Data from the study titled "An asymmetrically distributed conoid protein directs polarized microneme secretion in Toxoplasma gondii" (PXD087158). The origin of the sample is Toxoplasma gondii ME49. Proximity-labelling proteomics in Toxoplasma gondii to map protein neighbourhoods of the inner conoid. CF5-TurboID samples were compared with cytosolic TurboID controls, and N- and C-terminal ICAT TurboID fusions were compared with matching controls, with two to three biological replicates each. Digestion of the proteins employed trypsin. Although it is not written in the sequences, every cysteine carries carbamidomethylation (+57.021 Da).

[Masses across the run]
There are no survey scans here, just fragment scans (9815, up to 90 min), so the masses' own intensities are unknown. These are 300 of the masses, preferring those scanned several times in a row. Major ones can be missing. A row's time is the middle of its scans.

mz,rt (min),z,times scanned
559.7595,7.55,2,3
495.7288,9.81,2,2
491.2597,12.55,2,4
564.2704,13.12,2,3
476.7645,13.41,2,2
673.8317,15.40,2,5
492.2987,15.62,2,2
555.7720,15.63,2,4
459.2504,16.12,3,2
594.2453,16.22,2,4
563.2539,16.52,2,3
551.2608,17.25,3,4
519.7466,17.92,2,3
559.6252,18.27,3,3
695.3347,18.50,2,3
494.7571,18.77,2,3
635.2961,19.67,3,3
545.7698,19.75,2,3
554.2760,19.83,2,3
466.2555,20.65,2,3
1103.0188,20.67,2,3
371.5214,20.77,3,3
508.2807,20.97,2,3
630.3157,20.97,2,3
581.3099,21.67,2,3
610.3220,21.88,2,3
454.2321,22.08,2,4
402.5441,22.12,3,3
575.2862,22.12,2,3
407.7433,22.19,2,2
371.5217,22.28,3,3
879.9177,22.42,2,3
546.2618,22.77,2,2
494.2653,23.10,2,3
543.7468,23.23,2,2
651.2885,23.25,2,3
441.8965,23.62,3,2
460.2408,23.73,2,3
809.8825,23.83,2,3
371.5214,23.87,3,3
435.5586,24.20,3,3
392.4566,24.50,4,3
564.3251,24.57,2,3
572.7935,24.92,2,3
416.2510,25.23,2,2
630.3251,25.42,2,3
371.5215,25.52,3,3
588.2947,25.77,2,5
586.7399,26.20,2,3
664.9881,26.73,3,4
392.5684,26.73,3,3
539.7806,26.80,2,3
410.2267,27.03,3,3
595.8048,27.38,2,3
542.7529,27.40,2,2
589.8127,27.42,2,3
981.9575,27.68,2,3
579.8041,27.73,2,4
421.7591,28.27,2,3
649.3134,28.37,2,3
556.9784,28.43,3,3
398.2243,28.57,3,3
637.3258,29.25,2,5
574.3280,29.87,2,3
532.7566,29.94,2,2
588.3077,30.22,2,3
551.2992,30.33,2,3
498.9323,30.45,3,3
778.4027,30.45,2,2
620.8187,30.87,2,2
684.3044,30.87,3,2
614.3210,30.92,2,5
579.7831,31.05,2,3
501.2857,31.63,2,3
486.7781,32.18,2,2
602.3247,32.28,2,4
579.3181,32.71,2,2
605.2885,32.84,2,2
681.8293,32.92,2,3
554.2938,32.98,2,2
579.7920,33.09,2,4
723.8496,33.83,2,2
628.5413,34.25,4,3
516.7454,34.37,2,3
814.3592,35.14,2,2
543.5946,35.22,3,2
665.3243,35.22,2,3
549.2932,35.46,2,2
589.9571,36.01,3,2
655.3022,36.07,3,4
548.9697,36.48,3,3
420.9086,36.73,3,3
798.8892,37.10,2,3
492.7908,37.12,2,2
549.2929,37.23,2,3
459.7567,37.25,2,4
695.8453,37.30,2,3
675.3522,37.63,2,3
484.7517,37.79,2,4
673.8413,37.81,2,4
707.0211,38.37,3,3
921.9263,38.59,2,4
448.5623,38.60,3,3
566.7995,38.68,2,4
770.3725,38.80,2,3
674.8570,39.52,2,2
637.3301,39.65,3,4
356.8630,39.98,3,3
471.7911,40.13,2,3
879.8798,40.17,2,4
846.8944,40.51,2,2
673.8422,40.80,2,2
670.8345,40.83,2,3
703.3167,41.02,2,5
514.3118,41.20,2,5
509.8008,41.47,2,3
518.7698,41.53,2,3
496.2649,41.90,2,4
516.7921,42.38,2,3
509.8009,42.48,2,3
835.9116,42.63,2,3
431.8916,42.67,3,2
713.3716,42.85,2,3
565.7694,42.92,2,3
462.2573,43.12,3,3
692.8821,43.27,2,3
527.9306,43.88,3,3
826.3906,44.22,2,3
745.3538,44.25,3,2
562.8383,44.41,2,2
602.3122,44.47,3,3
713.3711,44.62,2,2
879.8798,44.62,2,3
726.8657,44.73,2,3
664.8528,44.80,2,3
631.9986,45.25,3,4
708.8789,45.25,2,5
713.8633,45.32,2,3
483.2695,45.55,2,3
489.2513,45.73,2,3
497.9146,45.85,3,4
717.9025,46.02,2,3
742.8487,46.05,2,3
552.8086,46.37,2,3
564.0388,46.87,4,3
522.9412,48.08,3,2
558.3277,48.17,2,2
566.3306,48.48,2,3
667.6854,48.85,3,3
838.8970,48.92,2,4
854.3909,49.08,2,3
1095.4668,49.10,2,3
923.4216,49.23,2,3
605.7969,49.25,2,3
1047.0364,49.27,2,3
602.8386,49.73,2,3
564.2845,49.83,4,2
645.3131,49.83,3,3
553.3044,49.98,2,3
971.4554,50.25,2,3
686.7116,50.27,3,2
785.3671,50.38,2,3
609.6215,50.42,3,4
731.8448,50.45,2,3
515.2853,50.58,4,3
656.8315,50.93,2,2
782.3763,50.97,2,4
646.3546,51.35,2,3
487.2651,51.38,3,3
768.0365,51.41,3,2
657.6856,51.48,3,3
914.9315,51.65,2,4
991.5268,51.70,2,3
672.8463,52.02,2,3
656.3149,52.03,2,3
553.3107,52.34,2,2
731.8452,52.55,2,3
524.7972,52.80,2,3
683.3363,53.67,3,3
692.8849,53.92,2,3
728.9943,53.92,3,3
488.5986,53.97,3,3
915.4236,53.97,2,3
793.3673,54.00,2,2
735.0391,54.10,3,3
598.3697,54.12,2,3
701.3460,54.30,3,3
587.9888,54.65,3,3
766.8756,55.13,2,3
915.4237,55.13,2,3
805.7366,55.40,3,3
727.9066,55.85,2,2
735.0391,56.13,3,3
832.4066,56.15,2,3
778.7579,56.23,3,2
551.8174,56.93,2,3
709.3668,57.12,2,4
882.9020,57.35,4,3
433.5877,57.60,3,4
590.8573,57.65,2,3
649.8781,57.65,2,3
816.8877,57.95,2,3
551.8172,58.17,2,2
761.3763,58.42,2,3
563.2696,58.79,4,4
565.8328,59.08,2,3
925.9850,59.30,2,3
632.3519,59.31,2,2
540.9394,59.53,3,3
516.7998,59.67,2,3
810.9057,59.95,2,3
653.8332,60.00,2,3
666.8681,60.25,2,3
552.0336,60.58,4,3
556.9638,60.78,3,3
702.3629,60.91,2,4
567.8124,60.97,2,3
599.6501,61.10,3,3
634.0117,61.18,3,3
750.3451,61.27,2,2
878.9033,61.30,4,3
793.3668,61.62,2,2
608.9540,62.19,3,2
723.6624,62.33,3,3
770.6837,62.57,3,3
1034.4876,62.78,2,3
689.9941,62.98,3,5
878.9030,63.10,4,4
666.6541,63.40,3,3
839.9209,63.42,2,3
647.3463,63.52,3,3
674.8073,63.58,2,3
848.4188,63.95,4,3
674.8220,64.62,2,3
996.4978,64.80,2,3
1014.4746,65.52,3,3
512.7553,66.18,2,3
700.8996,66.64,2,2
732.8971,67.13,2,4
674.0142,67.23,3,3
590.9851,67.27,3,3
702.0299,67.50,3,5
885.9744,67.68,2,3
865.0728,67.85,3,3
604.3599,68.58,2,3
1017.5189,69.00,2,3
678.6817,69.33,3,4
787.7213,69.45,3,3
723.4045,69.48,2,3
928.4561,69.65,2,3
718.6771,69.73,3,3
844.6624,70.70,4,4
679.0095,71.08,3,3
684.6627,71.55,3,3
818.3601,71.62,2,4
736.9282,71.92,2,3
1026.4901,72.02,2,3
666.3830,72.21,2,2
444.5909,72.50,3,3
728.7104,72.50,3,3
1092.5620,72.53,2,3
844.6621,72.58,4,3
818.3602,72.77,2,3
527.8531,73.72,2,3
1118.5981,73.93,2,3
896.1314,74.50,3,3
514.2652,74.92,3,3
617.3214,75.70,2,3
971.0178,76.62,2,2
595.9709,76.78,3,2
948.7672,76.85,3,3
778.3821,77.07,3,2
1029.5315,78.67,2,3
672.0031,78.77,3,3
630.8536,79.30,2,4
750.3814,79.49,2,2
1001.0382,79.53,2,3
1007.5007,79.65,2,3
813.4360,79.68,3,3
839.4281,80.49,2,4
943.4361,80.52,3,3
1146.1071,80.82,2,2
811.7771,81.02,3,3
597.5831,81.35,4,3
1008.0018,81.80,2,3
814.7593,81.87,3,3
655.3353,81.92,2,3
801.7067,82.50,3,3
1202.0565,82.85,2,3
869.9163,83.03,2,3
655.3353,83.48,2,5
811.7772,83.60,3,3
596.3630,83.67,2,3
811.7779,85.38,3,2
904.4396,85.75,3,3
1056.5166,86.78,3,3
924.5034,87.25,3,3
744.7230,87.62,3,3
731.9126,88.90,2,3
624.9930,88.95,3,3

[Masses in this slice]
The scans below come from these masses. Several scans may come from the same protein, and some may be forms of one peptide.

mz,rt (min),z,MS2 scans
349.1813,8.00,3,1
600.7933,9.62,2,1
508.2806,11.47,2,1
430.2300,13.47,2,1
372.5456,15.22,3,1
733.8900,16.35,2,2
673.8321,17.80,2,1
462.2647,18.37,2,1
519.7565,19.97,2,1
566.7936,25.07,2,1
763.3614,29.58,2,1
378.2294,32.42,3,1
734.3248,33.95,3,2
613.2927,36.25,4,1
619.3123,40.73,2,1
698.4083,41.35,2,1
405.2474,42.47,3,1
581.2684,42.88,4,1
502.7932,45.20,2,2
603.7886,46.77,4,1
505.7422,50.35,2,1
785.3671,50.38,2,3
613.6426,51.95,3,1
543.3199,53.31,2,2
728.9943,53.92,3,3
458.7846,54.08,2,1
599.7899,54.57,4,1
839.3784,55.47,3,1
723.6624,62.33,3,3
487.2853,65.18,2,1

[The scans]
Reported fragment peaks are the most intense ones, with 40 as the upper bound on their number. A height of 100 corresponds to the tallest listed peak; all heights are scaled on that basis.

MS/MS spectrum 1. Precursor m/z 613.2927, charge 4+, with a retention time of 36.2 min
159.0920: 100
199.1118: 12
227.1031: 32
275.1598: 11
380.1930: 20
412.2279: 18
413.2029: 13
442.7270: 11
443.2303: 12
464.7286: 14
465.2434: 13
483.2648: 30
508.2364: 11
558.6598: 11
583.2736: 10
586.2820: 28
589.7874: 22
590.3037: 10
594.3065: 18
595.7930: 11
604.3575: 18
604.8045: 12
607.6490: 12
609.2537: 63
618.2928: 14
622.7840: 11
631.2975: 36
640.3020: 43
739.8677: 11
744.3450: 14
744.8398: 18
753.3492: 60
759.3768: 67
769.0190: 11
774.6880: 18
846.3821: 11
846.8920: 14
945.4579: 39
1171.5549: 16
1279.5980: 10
Suggested sequence: KSTVTTHEMYTPEWFEAHQK (0.90)
From: Alveolin domain containing intermediate filament IMC1 (ALV1, A0A125YFV7)
Fragment annotation: b3++ (159.09), internal PE (227.10), y6++ (380.19), y3 (412.23), b8++ (442.73), b8++ isotope (443.23), y4 (483.26), y9++ (586.28), b11-H2O++ (631.30), b11++ (640.30), b13-H2O++ (744.35), b13-NH3++ (744.84), b13++ (753.35), y6 (759.38), y19+++ (774.69), b14++ (846.38), y7 (945.46), y9 (1171.55), b11 (1279.60)

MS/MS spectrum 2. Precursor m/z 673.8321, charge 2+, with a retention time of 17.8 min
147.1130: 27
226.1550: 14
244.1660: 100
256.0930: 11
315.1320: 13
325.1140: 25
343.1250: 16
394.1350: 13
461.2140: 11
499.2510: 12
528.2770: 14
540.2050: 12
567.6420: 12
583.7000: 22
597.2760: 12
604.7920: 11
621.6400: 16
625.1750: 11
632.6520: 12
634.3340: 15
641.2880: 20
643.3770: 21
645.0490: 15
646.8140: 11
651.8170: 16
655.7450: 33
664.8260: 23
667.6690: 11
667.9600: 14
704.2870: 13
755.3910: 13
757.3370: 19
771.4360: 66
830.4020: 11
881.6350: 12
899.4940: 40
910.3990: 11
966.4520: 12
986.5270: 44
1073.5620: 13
Suggested sequence: DGTSSQGATGAAVPK (0.99)
From: Eukaryotic translation initiation factor 2 subunit 1 (TGME49_313230, A0A125YGI3)
Fragment annotation: y1 (147.11), y2-H2O (226.16), y2 (244.17), b3-H2O (256.09), b4-H2O (343.13), y12-H2O++ (528.28), y7 (643.38), parent-H2O++ (664.83), b8 (704.29), y9 (771.44), y10 (899.49), y11 (986.53), y12 (1073.56)

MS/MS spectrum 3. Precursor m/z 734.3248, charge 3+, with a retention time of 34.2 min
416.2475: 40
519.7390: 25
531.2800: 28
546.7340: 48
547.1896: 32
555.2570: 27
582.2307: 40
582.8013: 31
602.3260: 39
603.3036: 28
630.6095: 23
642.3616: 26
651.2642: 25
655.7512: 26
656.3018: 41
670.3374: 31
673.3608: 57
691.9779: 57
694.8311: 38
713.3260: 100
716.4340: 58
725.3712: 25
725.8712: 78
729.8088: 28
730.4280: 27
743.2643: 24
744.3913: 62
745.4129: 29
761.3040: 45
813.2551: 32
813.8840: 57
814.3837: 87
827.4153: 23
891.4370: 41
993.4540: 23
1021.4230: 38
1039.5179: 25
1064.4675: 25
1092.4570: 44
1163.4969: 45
Suggested sequence: ADRDESSPYAAM(ox)M(ox)AAADVAAR (0.90)
From: Ribosomal protein RPS14 (RPS14, A0A125YXW1)
Fragment annotation: y10++ (519.74), b10++ (546.73), y11++ (555.26), y6 (602.33), y7 (673.36), y8 (744.39), b7 (761.30), y9 (891.44), b9 (1021.42), a10 (1064.47), b10 (1092.46), b11 (1163.50)

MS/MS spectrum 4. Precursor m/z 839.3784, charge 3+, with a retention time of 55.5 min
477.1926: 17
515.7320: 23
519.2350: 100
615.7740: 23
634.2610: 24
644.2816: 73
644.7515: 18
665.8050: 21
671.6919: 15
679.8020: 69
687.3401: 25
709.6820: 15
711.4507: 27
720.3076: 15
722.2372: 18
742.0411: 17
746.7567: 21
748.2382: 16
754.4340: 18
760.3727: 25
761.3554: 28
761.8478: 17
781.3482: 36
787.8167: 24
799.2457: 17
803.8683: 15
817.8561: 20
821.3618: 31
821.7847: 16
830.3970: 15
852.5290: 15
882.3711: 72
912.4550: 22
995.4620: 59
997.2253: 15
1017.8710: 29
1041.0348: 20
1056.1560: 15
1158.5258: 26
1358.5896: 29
Suggested sequence: HDSHPIVEDAEGAYLTFDPSCR (0.90)
From: Immune mapped protein 2 N-terminal domain-containing protein (TGME49_227030, A0A125YJ56)
Fragment annotation: b9++ (515.73), y4 (519.24), b11++ (615.77), y5 (634.26), b12++ (644.28), b13++ (679.80), y7 (882.37), y8 (995.46), y9 (1158.53), b13 (1358.59)

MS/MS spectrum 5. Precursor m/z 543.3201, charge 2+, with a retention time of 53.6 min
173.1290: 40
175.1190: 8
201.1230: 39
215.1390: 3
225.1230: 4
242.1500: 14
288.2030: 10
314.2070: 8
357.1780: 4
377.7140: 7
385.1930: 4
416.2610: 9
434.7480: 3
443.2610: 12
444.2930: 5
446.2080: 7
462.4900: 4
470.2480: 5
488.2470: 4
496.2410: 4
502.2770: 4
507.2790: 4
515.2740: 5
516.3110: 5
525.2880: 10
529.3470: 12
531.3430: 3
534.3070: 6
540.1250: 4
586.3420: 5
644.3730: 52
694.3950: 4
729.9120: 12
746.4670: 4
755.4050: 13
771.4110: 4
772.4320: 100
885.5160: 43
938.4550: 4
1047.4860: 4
Suggested sequence: SLIQDIQLR (0.99)
From: Eukaryotic translation initiation factor 2 subunit 1 (TGME49_313230, A0A125YGI3)
Fragment annotation: a2 (173.13), y1 (175.12), b2 (201.12), internal IQ (242.15), y2 (288.20), b3 (314.21), internal IQD (357.18), y6-H2O++ (377.71), y3 (416.26), y7-NH3++ (434.75), y7++ (443.26), y4 (529.35), y5 (644.37), y6-NH3 (755.41), y6 (772.43), y7 (885.52)

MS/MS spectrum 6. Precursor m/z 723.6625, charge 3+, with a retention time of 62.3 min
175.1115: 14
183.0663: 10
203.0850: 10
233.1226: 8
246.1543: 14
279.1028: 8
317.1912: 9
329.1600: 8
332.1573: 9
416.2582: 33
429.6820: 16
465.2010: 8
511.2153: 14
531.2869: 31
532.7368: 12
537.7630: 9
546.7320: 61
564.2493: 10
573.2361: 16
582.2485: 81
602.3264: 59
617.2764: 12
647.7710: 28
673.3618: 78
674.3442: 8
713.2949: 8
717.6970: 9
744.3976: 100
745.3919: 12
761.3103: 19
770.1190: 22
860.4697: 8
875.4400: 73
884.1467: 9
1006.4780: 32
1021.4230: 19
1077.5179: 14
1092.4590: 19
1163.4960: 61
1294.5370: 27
Compared with scan 3, this peptide measures about 31.99 Da lighter. Recurring here: scan 3's b7, b9, b10, b10++, b11, y6, y7 and y8.
Suggested sequence: ADRDESSPYAAMMAAADVAAR (0.99)
From: Ribosomal protein RPS14 (RPS14, A0A125YXW1)
Fragment annotation: internal AM (203.09), y2 (246.15), y3 (317.19), internal PYA (332.16), y4 (416.26), b8++ (429.68), b9++ (511.22), y5 (531.29), b10++ (546.73), b11++ (582.25), y6 (602.33), b12++ (647.77), y7 (673.36), b13++ (713.29), y8 (744.40), b7 (761.31), y9 (875.44), y10 (1006.48), b9 (1021.42), y11 (1077.52), b10 (1092.46), b11 (1163.50), b12 (1294.54)

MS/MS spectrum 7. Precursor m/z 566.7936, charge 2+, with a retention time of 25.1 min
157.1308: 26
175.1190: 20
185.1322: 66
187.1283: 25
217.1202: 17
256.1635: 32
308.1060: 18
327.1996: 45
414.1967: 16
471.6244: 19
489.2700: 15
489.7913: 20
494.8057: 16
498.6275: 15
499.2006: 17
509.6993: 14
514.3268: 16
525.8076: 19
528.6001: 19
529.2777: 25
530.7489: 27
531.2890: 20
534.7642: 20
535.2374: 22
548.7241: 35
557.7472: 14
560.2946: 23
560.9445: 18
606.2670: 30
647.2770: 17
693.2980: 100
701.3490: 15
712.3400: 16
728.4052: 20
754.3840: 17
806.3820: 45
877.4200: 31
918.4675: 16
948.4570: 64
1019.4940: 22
Suggested sequence: IAAALSAACER (0.99)
From: L-dopachrome isomerase (TGME49_290040, A0A125YP71)
Fragment annotation: y1 (175.12), b3 (256.16), b4 (327.20), y5 (606.27), y6 (693.30), y7 (806.38), y8 (877.42), y9 (948.46), y10 (1019.49)

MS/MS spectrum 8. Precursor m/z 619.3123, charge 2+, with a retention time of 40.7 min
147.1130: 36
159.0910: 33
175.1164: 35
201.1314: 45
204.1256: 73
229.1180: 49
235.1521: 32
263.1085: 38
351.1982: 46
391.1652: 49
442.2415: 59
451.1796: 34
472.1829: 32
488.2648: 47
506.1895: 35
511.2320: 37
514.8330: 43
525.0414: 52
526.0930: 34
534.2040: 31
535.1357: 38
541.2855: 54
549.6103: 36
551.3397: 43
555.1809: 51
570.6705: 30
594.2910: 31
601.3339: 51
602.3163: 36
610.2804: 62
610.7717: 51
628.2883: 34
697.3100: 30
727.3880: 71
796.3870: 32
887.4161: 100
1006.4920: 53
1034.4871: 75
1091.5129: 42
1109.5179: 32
Suggested sequence: ARVDVWCFGK (0.99)
From: Eukaryotic translation initiation factor 2 subunit 1 (TGME49_313230, A0A125YGI3)
Fragment annotation: y1 (147.11), imm W (159.09), y3 (351.20), b4 (442.24), y4 (511.23), y5 (697.31), b6 (727.39), y6 (796.39), b7 (887.42), a8 (1006.49), b8 (1034.49), b9 (1091.51)

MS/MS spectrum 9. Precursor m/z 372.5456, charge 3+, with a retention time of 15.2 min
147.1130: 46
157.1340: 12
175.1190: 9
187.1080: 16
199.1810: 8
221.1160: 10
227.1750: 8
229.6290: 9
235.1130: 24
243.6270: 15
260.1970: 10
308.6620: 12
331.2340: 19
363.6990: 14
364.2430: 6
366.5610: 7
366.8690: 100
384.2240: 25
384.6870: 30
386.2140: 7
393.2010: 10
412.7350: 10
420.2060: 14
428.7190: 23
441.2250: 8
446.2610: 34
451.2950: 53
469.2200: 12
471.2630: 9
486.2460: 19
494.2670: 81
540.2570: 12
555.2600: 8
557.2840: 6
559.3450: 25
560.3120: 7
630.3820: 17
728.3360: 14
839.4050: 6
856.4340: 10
Suggested sequence: KYGHALDALK (0.99)
From: Eukaryotic translation initiation factor 2 subunit 1 (TGME49_313230, A0A125YGI3)
Fragment annotation: y1 (147.11), b4-NH3++ (235.11), b4++ (243.63), y2 (260.20), y3 (331.23), parent-NH3+++ (366.87), y7++ (384.22), b7-NH3++ (384.69), b7++ (393.20), y8++ (412.74), b8-NH3++ (420.21), b8++ (428.72), y4 (446.26), b4-NH3 (469.22), b4 (486.25), y9++ (494.27), b5-NH3 (540.26), b5 (557.28), y5 (559.35), y6 (630.38), b8-NH3 (839.41), b8 (856.43)

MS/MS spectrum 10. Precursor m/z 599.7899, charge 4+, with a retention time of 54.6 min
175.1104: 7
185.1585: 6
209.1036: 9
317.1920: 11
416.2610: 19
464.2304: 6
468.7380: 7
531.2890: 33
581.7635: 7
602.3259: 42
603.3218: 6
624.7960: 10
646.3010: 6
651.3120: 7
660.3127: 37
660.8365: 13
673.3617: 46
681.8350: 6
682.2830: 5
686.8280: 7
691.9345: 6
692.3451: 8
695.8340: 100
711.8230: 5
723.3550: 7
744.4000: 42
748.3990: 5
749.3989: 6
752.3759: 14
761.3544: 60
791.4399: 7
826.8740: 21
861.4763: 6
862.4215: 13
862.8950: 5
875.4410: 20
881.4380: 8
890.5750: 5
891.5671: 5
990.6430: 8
Against scan 6, this peptide measures about 227.16 Da heavier. Recurring here: that scan's y3, y4, y5, y6, y7, y8 and y9. Moved by the same mass, divided by the ion's charge: that scan's b9++ to 624.80 (b11++ here), b10++ to 660.31 (b12++ here), b11++ to 695.83 (b13++ here), b12++ to 761.35 (b14++ here), b13++ to 826.87 (b15++ here).
Suggested sequence: VKADRDESSPYAAMMAAADVAAR (0.90)
From: Ribosomal protein RPS14 (RPS14, A0A125YXW1)
Fragment annotation: y3 (317.19), y4 (416.26), y5 (531.29), y6 (602.33), b11++ (624.80), b12-H2O++ (651.31), b12++ (660.31), y7 (673.36), b13-H2O++ (686.83), b13++ (695.83), y8 (744.40), b14++ (761.35), b15++ (826.87), y9 (875.44)

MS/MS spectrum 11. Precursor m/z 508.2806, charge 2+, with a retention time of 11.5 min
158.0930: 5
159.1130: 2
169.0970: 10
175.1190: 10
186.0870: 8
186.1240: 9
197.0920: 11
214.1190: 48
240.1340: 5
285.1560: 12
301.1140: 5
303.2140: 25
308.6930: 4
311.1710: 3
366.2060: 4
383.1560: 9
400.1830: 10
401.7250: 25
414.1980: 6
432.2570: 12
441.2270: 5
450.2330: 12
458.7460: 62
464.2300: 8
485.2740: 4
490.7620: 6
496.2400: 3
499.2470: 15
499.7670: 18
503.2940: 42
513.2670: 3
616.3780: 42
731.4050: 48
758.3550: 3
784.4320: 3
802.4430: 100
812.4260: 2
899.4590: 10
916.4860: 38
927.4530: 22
Suggested sequence: VNADLAEKR (0.99)
From: Alveolin domain containing intermediate filament IMC1 (ALV1, A0A125YFV7)
Fragment annotation: y1-NH3 (158.09), y1 (175.12), internal NA (186.09), a2 (186.12), b2-NH3 (197.09), b2 (214.12), b3 (285.16), internal NAD (301.11), y2 (303.21), y5++ (308.69), y6++ (366.21), b4-NH3 (383.16), b4 (400.18), y7++ (401.73), internal NADL (414.20), y3 (432.26), y8-NH3++ (450.23), y8++ (458.75), a5 (485.27), b5-NH3 (496.24), parent-NH3++ (499.77), y4 (503.29), b5 (513.27), y5 (616.38), y6 (731.41), y7-H2O (784.43), y7 (802.44), y8-NH3 (899.46), y8 (916.49)

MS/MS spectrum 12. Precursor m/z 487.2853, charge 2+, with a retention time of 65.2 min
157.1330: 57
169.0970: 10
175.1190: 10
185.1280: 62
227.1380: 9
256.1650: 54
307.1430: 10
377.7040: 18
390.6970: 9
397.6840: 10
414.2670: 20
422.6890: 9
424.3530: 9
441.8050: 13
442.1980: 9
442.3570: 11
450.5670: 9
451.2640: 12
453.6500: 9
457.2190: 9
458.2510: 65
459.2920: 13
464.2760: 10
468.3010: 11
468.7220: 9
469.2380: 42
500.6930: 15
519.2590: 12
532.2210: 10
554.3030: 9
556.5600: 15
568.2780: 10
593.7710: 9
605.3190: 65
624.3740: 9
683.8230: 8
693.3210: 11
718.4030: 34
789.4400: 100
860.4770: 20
Suggested sequence: LAALFPWR (0.99)
From: Tetratricopeptide repeat-containing protein (TGME49_287480, S8GH21)
Fragment annotation: a2 (157.13), y1 (175.12), b2 (185.13), b3 (256.17), y3 (458.25), y4 (605.32), y5 (718.40), y6 (789.44), y7 (860.48)

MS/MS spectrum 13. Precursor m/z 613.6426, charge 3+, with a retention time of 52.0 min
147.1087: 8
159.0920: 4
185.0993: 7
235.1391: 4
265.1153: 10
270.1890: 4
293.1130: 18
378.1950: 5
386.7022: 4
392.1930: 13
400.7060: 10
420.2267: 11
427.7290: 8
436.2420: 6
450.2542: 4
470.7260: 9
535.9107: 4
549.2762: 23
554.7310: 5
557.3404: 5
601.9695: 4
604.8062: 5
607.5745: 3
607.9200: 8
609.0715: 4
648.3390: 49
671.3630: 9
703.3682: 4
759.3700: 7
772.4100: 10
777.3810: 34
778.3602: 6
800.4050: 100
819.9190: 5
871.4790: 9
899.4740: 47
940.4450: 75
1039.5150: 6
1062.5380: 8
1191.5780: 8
Suggested sequence: IRWTNEVYEVECIK (0.99)
From: Alveolin domain containing intermediate filament IMC1 (ALV1, A0A125YFV7)
Fragment annotation: imm W (159.09), b2 (270.19), internal YE (293.11), b6-NH3++ (392.19), b6++ (400.71), y3 (420.23), y7++ (470.73), y4 (549.28), y5 (648.34), b5 (671.36), y6-H2O (759.37), a6 (772.41), y6 (777.38), b6 (800.41), a7 (871.48), b7 (899.47), y7 (940.45), y8 (1039.52), b8 (1062.54), b9 (1191.58)

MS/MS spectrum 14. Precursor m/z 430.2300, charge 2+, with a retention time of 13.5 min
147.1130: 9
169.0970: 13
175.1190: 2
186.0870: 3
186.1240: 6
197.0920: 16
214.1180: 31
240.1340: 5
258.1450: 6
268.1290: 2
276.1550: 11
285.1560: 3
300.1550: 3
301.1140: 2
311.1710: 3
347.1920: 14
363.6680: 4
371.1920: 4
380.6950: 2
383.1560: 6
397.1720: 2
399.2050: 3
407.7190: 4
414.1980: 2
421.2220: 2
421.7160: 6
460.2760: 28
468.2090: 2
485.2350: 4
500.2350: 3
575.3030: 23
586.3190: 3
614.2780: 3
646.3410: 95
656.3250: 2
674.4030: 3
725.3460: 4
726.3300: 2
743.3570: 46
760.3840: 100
Against scan 11, this peptide measures about 156.10 Da lighter. The peaks in common include that scan's b2 and b3. Shifted by that mass: that scan's y2 to 147.11 (y1 here), y3 to 276.16 (y2 here), y4 to 347.19 (y3 here), y5 to 460.28 (y4 here), y6 to 575.30 (y5 here).
Suggested sequence: VNADLAEK (0.99)
From: Alveolin domain containing intermediate filament IMC1 (ALV1, A0A125YFV7)
Fragment annotation: y1 (147.11), internal NA (186.09), a2 (186.12), b2-NH3 (197.09), b2 (214.12), y2-H2O (258.15), b3-NH3 (268.13), y2 (276.16), b3 (285.16), internal ADL (300.16), internal NAD (301.11), y3 (347.19), internal ADLA (371.19), y7++ (380.70), b4-NH3 (383.16), internal NADL (414.20), parent-H2O++ (421.22), parent-NH3++ (421.72), y4 (460.28), y5 (575.30), y6 (646.34), y7-NH3 (743.36), y7 (760.38)

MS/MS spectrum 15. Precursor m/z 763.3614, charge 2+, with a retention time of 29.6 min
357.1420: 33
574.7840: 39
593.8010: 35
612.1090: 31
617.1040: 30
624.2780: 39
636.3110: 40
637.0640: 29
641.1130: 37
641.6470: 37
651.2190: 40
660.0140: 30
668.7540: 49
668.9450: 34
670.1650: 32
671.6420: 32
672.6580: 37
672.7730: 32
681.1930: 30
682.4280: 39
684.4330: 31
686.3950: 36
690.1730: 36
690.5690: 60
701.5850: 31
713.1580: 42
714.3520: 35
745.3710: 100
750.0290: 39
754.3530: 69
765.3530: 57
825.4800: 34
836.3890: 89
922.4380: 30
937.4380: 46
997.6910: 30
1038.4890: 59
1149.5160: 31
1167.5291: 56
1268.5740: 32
Suggested sequence: IGSTETTAEFANER (0.99)
From: Tetratricopeptide repeat-containing protein (TGME49_287480, S8GH21)
Fragment annotation: y5 (636.31), parent-H2O++ (754.35), y6 (765.35), y7 (836.39), y8 (937.44), y9 (1038.49), y10-H2O (1149.52), y10 (1167.53), y11 (1268.57)

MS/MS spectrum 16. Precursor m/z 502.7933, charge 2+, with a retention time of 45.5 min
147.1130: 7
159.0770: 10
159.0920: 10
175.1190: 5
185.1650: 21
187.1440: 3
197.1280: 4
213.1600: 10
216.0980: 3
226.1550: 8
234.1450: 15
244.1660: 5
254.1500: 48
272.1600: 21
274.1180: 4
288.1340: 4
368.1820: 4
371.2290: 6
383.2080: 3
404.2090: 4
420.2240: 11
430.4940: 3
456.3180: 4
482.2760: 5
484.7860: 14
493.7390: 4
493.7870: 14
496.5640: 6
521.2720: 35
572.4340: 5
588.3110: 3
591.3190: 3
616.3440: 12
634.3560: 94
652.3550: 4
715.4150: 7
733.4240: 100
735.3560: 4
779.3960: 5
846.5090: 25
Suggested sequence: GTIVLTWSK (0.99)
From: Immune mapped protein 2 N-terminal domain-containing protein (TGME49_227030, A0A125YJ56)
Fragment annotation: y1 (147.11), b2 (159.08), imm W (159.09), internal IV-CO (185.17), internal IV (213.16), y2 (234.15), a3 (244.17), b3-H2O (254.15), b3 (272.16), internal WS (274.12), internal TW (288.13), b4 (371.23), y3 (420.22), parent-H2O++ (493.79), y4 (521.27), y5-H2O (616.34), y5 (634.36), y6-H2O (715.42), y6 (733.42), y7 (846.51)

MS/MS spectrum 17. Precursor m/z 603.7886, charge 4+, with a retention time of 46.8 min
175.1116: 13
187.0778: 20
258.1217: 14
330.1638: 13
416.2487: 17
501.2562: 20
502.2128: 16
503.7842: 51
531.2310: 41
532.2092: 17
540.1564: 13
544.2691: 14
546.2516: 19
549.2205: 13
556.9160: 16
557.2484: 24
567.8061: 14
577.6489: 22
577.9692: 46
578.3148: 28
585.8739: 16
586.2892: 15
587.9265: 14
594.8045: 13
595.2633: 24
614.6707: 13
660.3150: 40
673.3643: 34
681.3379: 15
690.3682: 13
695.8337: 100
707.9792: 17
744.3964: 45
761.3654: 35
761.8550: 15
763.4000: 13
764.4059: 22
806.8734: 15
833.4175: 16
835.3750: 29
Against scan 10, this peptide measures about 15.99 Da heavier. Recurring here: that scan's b12++, b13++, y7 and y8.
Suggested sequence: VKADRDESSPYAAMM(ox)AAADVAAR (0.75); or VKADRDESSPYAAM(ox)MAAADVAAR (0.10)
Localization is not certain.
From: Ribosomal protein RPS14 (RPS14, A0A125YXW1)
Fragment annotation (best match): b9+++ (330.16), b15+++ (556.92), b15+++ isotope (557.25), b12++ (660.32), y7 (673.36), b13++ (695.83), y8 (744.40)

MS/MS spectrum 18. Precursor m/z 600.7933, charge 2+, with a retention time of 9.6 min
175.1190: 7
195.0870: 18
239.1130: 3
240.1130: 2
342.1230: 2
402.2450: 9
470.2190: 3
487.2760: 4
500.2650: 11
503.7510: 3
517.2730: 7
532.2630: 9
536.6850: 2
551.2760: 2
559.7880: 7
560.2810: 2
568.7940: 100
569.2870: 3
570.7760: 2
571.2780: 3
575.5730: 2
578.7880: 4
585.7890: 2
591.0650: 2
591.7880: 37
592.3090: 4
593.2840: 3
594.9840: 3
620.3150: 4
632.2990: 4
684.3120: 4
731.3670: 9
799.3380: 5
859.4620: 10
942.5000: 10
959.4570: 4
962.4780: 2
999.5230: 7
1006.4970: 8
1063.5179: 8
Suggested sequence: HGM(ox)KVDDLNR (0.99)
From: Eukaryotic translation initiation factor 2 subunit 1 (TGME49_313230, A0A125YGI3)
Fragment annotation: y1 (175.12), b2 (195.09), b3 (342.12), y3 (402.25), b4 (470.22), y9-CH4SO++ (500.27), y8++ (503.75), y4 (517.27), y9++ (532.26), b5-H2O (551.28), parent-CH4SO++ (568.79), b5 (569.29), parent-H2O++ (591.79), b6-CH4SO (620.32), y5 (632.30), b6 (684.31), y6 (731.37), b7 (799.34), y7 (859.46), y8-CH4SO (942.50), y9-CH4SO (999.52), y8 (1006.50), y9 (1063.52)

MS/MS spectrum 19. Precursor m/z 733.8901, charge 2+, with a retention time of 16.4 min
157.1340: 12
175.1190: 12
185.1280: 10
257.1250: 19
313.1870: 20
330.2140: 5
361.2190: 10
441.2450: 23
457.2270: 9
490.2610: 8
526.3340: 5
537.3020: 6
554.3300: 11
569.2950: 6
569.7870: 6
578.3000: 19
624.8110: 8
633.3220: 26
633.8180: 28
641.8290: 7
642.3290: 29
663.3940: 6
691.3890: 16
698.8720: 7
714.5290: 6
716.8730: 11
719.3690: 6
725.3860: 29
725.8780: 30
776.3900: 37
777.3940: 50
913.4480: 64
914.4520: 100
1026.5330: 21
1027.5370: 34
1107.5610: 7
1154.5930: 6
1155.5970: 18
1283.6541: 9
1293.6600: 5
Suggested sequence: ALQQLHGTQESVR (0.99)
From: Alveolin domain containing intermediate filament IMC1 (ALV1, A0A125YFV7)
Fragment annotation: a2 (157.13), y1 (175.12), b2 (185.13), internal QQ (257.13), b3 (313.19), y3 (361.22), b4 (441.25), y8++ (457.23), y4 (490.26), a5 (526.33), b5-NH3 (537.30), b5 (554.33), y11++ (641.83), a6 (663.39), b6 (691.39), y6 (719.37), y7 (776.39), y8 (913.45), y9 (1026.53), y10 (1154.59)

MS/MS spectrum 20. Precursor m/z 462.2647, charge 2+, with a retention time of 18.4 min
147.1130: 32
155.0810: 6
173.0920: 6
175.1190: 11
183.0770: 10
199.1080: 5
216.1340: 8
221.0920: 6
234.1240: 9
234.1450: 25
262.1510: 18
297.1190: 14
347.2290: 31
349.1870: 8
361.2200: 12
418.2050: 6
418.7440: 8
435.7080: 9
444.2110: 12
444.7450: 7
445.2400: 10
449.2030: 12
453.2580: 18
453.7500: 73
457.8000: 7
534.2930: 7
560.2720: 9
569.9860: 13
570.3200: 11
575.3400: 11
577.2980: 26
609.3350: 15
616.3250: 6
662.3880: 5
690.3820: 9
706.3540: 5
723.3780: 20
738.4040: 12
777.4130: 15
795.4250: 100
Suggested sequence: KGYIDLSK (0.99)
From: Eukaryotic translation initiation factor 2 subunit 1 (TGME49_313230, A0A125YGI3)
Fragment annotation: y1 (147.11), y2-H2O (216.13), internal GY (221.09), y2 (234.15), y3 (347.23), b3 (349.19), b4-NH3 (445.24), internal GYID (449.20), parent-H2O++ (453.26), parent-NH3++ (453.75), b5-NH3 (560.27), y5 (575.34), b5 (577.30), a6 (662.39), b6 (690.38), y6 (738.40), b7 (777.41), y7 (795.43)

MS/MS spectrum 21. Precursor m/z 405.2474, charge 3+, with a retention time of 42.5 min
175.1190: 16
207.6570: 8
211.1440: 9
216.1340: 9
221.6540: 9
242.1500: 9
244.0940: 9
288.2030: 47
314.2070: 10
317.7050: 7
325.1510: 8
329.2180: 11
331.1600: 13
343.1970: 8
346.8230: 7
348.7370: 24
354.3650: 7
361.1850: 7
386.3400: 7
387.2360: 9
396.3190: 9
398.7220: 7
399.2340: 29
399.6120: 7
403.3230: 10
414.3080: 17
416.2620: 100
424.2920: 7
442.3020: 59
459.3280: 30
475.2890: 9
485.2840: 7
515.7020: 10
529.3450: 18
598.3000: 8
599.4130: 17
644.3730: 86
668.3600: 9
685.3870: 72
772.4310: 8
Relative to scan 5, the neutral mass is about 128.09 Da heavier. Recurring here: scan 5's y1, y2, y3, y4, y5 and y6. Shifted by that mass: scan 5's b2 to 329.22 (b3 here), b3 to 442.30 (b4 here).
Suggested sequence: KSLIQDIQLR (0.99)
From: Eukaryotic translation initiation factor 2 subunit 1 (TGME49_313230, A0A125YGI3)
Fragment annotation: y1 (175.12), b2 (216.13), b4++ (221.65), internal IQ (242.15), internal QD (244.09), y2 (288.20), internal SLI (314.21), b3 (329.22), b6++ (343.20), y3-NH3 (399.23), a4 (414.31), y3 (416.26), b4-H2O (424.29), b4 (442.30), y4 (529.35), y5 (644.37), b6-NH3 (668.36), b6 (685.39), y6 (772.43)

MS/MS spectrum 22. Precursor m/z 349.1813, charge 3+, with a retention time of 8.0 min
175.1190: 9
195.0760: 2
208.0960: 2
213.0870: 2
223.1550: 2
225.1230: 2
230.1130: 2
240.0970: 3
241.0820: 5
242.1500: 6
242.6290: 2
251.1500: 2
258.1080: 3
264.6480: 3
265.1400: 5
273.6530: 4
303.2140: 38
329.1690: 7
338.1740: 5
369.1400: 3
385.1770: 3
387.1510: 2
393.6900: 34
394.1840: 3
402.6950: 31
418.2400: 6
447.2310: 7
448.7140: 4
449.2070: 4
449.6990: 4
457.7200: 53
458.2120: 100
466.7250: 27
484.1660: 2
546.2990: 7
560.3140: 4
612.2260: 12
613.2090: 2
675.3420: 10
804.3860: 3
Suggested sequence: IQEEQDKR (0.99)
From: Alveolin domain containing intermediate filament IMC1 (ALV1, A0A125YFV7)
Fragment annotation: y1 (175.12), b2-NH3 (225.12), internal QE-CO (230.11), internal QE-H2O (240.10), b2 (242.15), internal QE (258.11), y4-H2O++ (264.65), y4-NH3++ (265.14), y4++ (273.65), y2 (303.21), y5-H2O++ (329.17), y5++ (338.17), internal QEE-H2O (369.14), internal QEE (387.15), y6-H2O++ (393.69), y6-NH3++ (394.18), y6++ (402.70), y3 (418.24), y7-H2O++ (457.72), y7-NH3++ (458.21), y7++ (466.73), y4 (546.30), y5 (675.34), y6 (804.39)

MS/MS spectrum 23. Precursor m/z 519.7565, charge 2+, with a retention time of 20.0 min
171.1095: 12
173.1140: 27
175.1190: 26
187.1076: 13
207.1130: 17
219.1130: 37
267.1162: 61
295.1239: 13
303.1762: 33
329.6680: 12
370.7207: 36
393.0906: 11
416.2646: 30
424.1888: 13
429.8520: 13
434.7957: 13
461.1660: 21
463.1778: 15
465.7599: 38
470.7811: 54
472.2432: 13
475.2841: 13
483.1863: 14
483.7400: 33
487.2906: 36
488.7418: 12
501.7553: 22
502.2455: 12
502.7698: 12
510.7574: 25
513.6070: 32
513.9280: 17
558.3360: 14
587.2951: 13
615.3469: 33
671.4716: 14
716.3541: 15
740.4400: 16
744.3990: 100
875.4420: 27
Suggested sequence: YMEQAIQR (0.99)
From: Prefoldin subunit superfamily protein (TGME49_257490, S8GBR5)
Fragment annotation: y1 (175.12), a2 (267.12), y2 (303.18), y3 (416.26), y4 (487.29), parent-H2O++ (510.76), y5 (615.35), y6 (744.40), y7 (875.44)

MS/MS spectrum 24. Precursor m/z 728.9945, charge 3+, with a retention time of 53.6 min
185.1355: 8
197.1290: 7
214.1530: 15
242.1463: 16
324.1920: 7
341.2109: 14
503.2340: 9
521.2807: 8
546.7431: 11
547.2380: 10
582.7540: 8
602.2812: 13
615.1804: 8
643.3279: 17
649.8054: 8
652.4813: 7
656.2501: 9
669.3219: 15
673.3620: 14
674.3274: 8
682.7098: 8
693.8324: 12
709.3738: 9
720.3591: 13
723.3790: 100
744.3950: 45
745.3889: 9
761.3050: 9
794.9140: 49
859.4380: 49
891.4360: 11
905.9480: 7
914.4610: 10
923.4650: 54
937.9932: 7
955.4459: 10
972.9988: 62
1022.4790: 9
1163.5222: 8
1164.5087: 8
Compared with scan 3, this peptide measures about 15.99 Da lighter. The peaks in common include scan 3's b7, y7, y8 and y9.
Suggested sequence: ADRDESSPYAAMM(ox)AAADVAAR (0.85); or ADRDESSPYAAM(ox)MAAADVAAR (0.05)
Localization is not certain.
From: Ribosomal protein RPS14 (RPS14, A0A125YXW1)
Fragment annotation (best match): y10-NH3++ (503.23), y7 (673.36), y8 (744.40), b7 (761.31), y9 (891.44), y10 (1022.48)

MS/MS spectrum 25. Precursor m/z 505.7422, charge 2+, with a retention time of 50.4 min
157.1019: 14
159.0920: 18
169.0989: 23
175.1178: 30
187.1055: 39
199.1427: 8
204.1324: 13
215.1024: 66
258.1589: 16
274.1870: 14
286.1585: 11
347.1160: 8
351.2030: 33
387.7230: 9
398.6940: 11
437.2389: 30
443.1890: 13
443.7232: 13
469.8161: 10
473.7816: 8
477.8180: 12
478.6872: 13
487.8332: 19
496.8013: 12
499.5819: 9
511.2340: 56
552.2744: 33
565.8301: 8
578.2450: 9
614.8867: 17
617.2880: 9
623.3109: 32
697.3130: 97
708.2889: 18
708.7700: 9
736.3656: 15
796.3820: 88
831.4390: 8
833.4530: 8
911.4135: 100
Relative to scan 8, the neutral mass is about 227.14 Da lighter. Recurring here: scan 8's y3, y4, y5 and y6. Shifted by that mass: scan 8's b4 to 215.10 (b2 here).
Suggested sequence: VDVWCFGK (0.99)
From: Eukaryotic translation initiation factor 2 subunit 1 (TGME49_313230, A0A125YGI3)
Fragment annotation: imm W (159.09), a2 (187.11), y2 (204.13), b2 (215.10), internal WC (347.12), y3 (351.20), y6++ (398.69), y4 (511.23), y5 (697.31), y6 (796.38), y7 (911.41)

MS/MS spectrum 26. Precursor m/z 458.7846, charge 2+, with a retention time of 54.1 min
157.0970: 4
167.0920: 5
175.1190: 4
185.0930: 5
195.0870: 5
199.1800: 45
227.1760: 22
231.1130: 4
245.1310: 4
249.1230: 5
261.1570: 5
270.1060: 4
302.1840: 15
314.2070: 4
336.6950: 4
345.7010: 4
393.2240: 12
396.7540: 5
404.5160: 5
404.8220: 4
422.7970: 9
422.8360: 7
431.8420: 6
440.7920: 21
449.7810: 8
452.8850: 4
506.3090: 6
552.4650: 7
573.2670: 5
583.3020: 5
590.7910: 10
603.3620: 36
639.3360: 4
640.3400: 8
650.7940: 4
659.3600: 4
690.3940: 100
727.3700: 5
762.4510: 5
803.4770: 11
Suggested sequence: LLSPLAFR (0.99)
From: Tetratricopeptide repeat-containing protein (TGME49_287480, S8GH21)
Fragment annotation: internal SP-CO (157.10), y1 (175.12), internal SP (185.09), a2 (199.18), b2 (227.18), y5++ (302.18), b3 (314.21), y6-H2O++ (336.70), y6++ (345.70), y3 (393.22), parent-H2O++ (449.78), y4 (506.31), y5 (603.36), y6 (690.39), y7 (803.48)

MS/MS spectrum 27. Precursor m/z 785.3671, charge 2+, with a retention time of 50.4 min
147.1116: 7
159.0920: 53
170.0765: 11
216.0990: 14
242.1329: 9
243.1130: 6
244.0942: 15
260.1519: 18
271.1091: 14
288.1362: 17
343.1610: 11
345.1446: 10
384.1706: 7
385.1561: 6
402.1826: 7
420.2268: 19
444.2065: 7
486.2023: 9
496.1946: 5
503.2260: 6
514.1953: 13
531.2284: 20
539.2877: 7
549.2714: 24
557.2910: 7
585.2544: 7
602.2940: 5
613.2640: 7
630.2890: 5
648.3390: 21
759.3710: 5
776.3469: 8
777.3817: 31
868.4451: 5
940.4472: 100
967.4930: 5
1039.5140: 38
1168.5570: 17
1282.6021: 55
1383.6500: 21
Compared with scan 13, this peptide measures about 269.19 Da lighter. The peaks in common include that scan's y3, y4, y5, y6, y7 and y8. Shifted by that mass: that scan's b5 to 402.18 (b3 here), b7 to 630.29 (b5 here).
Suggested sequence: WTNEVYEVECIK (0.99)
From: Alveolin domain containing intermediate filament IMC1 (ALV1, A0A125YFV7)
Fragment annotation: y1 (147.11), imm W (159.09), internal TN (216.10), internal NE (244.09), b2 (288.14), internal NEV (343.16), b3-H2O (384.17), b3 (402.18), y3 (420.23), internal TNEV (444.21), b4-NH3 (514.20), y4 (549.27), a5 (602.29), b5-NH3 (613.26), b5 (630.29), y5 (648.34), y6-H2O (759.37), y6 (777.38), y7 (940.45), y8 (1039.51), y9 (1168.56), y10 (1282.60), y11 (1383.65)

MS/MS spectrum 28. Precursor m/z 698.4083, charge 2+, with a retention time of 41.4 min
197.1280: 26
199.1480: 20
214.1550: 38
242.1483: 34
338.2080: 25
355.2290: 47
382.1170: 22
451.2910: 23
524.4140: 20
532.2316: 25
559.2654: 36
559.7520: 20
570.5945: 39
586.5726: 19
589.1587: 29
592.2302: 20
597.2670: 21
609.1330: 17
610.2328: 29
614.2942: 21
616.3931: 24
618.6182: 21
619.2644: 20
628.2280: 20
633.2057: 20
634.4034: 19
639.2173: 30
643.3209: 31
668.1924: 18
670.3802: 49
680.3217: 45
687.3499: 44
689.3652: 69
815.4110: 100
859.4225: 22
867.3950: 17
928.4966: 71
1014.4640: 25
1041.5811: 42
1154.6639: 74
Suggested sequence: QLLLLQQQQQR (0.99)
From: Tetratricopeptide repeat-containing protein (TGME49_287480, S8GH21)
Fragment annotation: a2 (214.16), b2 (242.15), b3-NH3 (338.21), b3 (355.23), b4-NH3 (451.29), y5 (687.35), y6 (815.41), y7 (928.50), y8 (1041.58), y9 (1154.66)

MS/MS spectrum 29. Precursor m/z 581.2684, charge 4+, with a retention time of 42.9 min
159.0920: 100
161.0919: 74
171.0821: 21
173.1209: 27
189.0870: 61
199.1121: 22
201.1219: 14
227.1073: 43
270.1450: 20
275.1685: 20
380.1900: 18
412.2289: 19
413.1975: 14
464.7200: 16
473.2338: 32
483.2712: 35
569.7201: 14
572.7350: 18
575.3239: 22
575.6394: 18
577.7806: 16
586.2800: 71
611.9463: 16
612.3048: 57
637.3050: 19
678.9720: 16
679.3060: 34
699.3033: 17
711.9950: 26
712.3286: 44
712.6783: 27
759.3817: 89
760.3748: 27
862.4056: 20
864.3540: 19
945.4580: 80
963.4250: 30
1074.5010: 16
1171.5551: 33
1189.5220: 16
Compared with scan 1, the neutral mass is about 128.10 Da lighter. The peaks in common include scan 1's y3, y4, y6, y6++, y7, y9 and y9++.
Suggested sequence: STVTTHEMYTPEWFEAHQK (0.99)
From: Alveolin domain containing intermediate filament IMC1 (ALV1, A0A125YFV7)
Fragment annotation: imm W (159.09), a2 (161.09), b2 (189.09), internal TV (201.12), b3-H2O (270.15), y2 (275.17), y6++ (380.19), y3 (412.23), y7-NH3++ (464.72), y7++ (473.23), y4 (483.27), y9++ (586.28), y5 (612.30), y16+++ (678.97), y16+++ isotope (679.31), y17+++ (712.00), y17+++ isotope (712.33), y6 (759.38), y7 (945.46), y8 (1074.50), y9 (1171.56)

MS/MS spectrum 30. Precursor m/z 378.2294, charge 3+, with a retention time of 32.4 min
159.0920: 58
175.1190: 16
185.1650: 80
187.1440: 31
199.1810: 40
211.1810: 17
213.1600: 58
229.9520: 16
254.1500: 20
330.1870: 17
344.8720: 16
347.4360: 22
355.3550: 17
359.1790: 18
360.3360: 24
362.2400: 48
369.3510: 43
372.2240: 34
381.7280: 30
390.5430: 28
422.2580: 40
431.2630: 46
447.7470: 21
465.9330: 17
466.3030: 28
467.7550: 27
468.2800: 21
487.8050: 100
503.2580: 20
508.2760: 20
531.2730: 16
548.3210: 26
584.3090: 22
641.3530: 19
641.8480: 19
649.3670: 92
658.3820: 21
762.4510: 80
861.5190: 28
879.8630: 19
Compared with scan 16, the neutral mass is about 128.09 Da heavier. Moved by the same mass: that scan's y2 to 362.24 (y3 here), y3 to 548.32 (y4 here), y4 to 649.37 (y5 here), y5 to 762.45 (y6 here), y6 to 861.52 (y7 here).
Suggested sequence: GTIVLTWSKK (0.99)
From: Immune mapped protein 2 N-terminal domain-containing protein (TGME49_227030, A0A125YJ56)
Fragment annotation: imm W (159.09), internal IV-CO (185.17), internal IV (213.16), b3-H2O (254.15), y3 (362.24), parent-H2O+++ (372.22), y6++ (381.73), y7-H2O++ (422.26), y7++ (431.26), b5-H2O (466.30), y8++ (487.81), internal TWSK (503.26), y4 (548.32), y5 (649.37), y6 (762.45), y7 (861.52)

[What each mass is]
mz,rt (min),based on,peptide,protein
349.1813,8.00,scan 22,IQEEQDKR,ALV1
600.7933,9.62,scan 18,HGM(ox)KVDDLNR,Eukaryotic translation initiation factor 2 subunit 1 (A0A125YGI3)
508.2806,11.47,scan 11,VNADLAEKR,ALV1
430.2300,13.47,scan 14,VNADLAEK,ALV1
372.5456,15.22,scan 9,KYGHALDALK,Eukaryotic translation initiation factor 2 subunit 1 (A0A125YGI3)
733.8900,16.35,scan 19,ALQQLHGTQESVR,ALV1
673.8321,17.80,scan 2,DGTSSQGATGAAVPK,Eukaryotic translation initiation factor 2 subunit 1 (A0A125YGI3)
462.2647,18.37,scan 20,KGYIDLSK,Eukaryotic translation initiation factor 2 subunit 1 (A0A125YGI3)
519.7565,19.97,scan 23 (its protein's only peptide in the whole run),YMEQAIQR,Prefoldin subunit superfamily protein (S8GBR5) (rests on one peptide)
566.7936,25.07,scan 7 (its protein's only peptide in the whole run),IAAALSAACER,L-dopachrome isomerase (A0A125YP71) (rests on one peptide)
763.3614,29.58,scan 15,IGSTETTAEFANER,Tetratricopeptide repeat-containing protein (S8GH21)
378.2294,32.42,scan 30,GTIVLTWSKK,Immune mapped protein 2 N-terminal domain-containing protein (A0A125YJ56)
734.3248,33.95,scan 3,ADRDESSPYAAM(ox)M(ox)AAADVAAR,RPS14
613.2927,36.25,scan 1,KSTVTTHEMYTPEWFEAHQK,ALV1
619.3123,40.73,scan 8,ARVDVWCFGK,Eukaryotic translation initiation factor 2 subunit 1 (A0A125YGI3)
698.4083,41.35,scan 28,QLLLLQQQQQR,Tetratricopeptide repeat-containing protein (S8GH21)
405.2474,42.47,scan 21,KSLIQDIQLR,Eukaryotic translation initiation factor 2 subunit 1 (A0A125YGI3)
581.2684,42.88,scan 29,STVTTHEMYTPEWFEAHQK,ALV1
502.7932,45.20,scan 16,GTIVLTWSK,Immune mapped protein 2 N-terminal domain-containing protein (A0A125YJ56)
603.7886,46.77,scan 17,VKADRDESSPYAAMM(ox)AAADVAAR (site uncertain),RPS14
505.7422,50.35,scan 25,VDVWCFGK,Eukaryotic translation initiation factor 2 subunit 1 (A0A125YGI3)
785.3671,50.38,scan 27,WTNEVYEVECIK,ALV1
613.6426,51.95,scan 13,IRWTNEVYEVECIK,ALV1
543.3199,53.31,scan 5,SLIQDIQLR,Eukaryotic translation initiation factor 2 subunit 1 (A0A125YGI3)
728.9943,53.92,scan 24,ADRDESSPYAAMM(ox)AAADVAAR (site uncertain),RPS14
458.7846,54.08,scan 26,LLSPLAFR,Tetratricopeptide repeat-containing protein (S8GH21)
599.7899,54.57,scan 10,VKADRDESSPYAAMMAAADVAAR,RPS14
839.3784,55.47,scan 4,HDSHPIVEDAEGAYLTFDPSCR,Immune mapped protein 2 N-terminal domain-containing protein (A0A125YJ56)
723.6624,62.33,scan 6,ADRDESSPYAAMMAAADVAAR,RPS14
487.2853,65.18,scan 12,LAALFPWR,Tetratricopeptide repeat-containing protein (S8GH21)

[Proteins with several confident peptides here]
- Scans 1, 11, 13, 14, 19, 22, 27 and 29: 8 peptides of Alveolin domain containing intermediate filament IMC1 (ALV1, A0A125YFV7). These scans cover residues 55-67, 228-235, 378-391, 440-448 and 516-535 of its 609 residues.
- Scans 2, 5, 8, 9, 18, 20, 21 and 25: 8 peptides of Eukaryotic translation initiation factor 2 subunit 1 (TGME49_313230, A0A125YGI3). These scans cover residues 5-19, 99-106, 138-147, 156-165, 186-195 and 205-214 of its 347 residues.
- Scans 3, 6, 10, 17 and 24: 2 peptides of Ribosomal protein RPS14 (RPS14, A0A125YXW1). These scans cover residues 67-89 of its 156 residues.
- Scans 4, 16 and 30: 3 peptides of Immune mapped protein 2 N-terminal domain-containing protein (TGME49_227030, A0A125YJ56). These scans cover residues 6-37 of its 170 residues.
- Scans 12, 15, 26 and 28: 4 peptides of Tetratricopeptide repeat-containing protein (TGME49_287480, S8GH21). These scans cover residues 701-711, 2035-2042, 2719-2732 and 4110-4117 of its 4975 residues.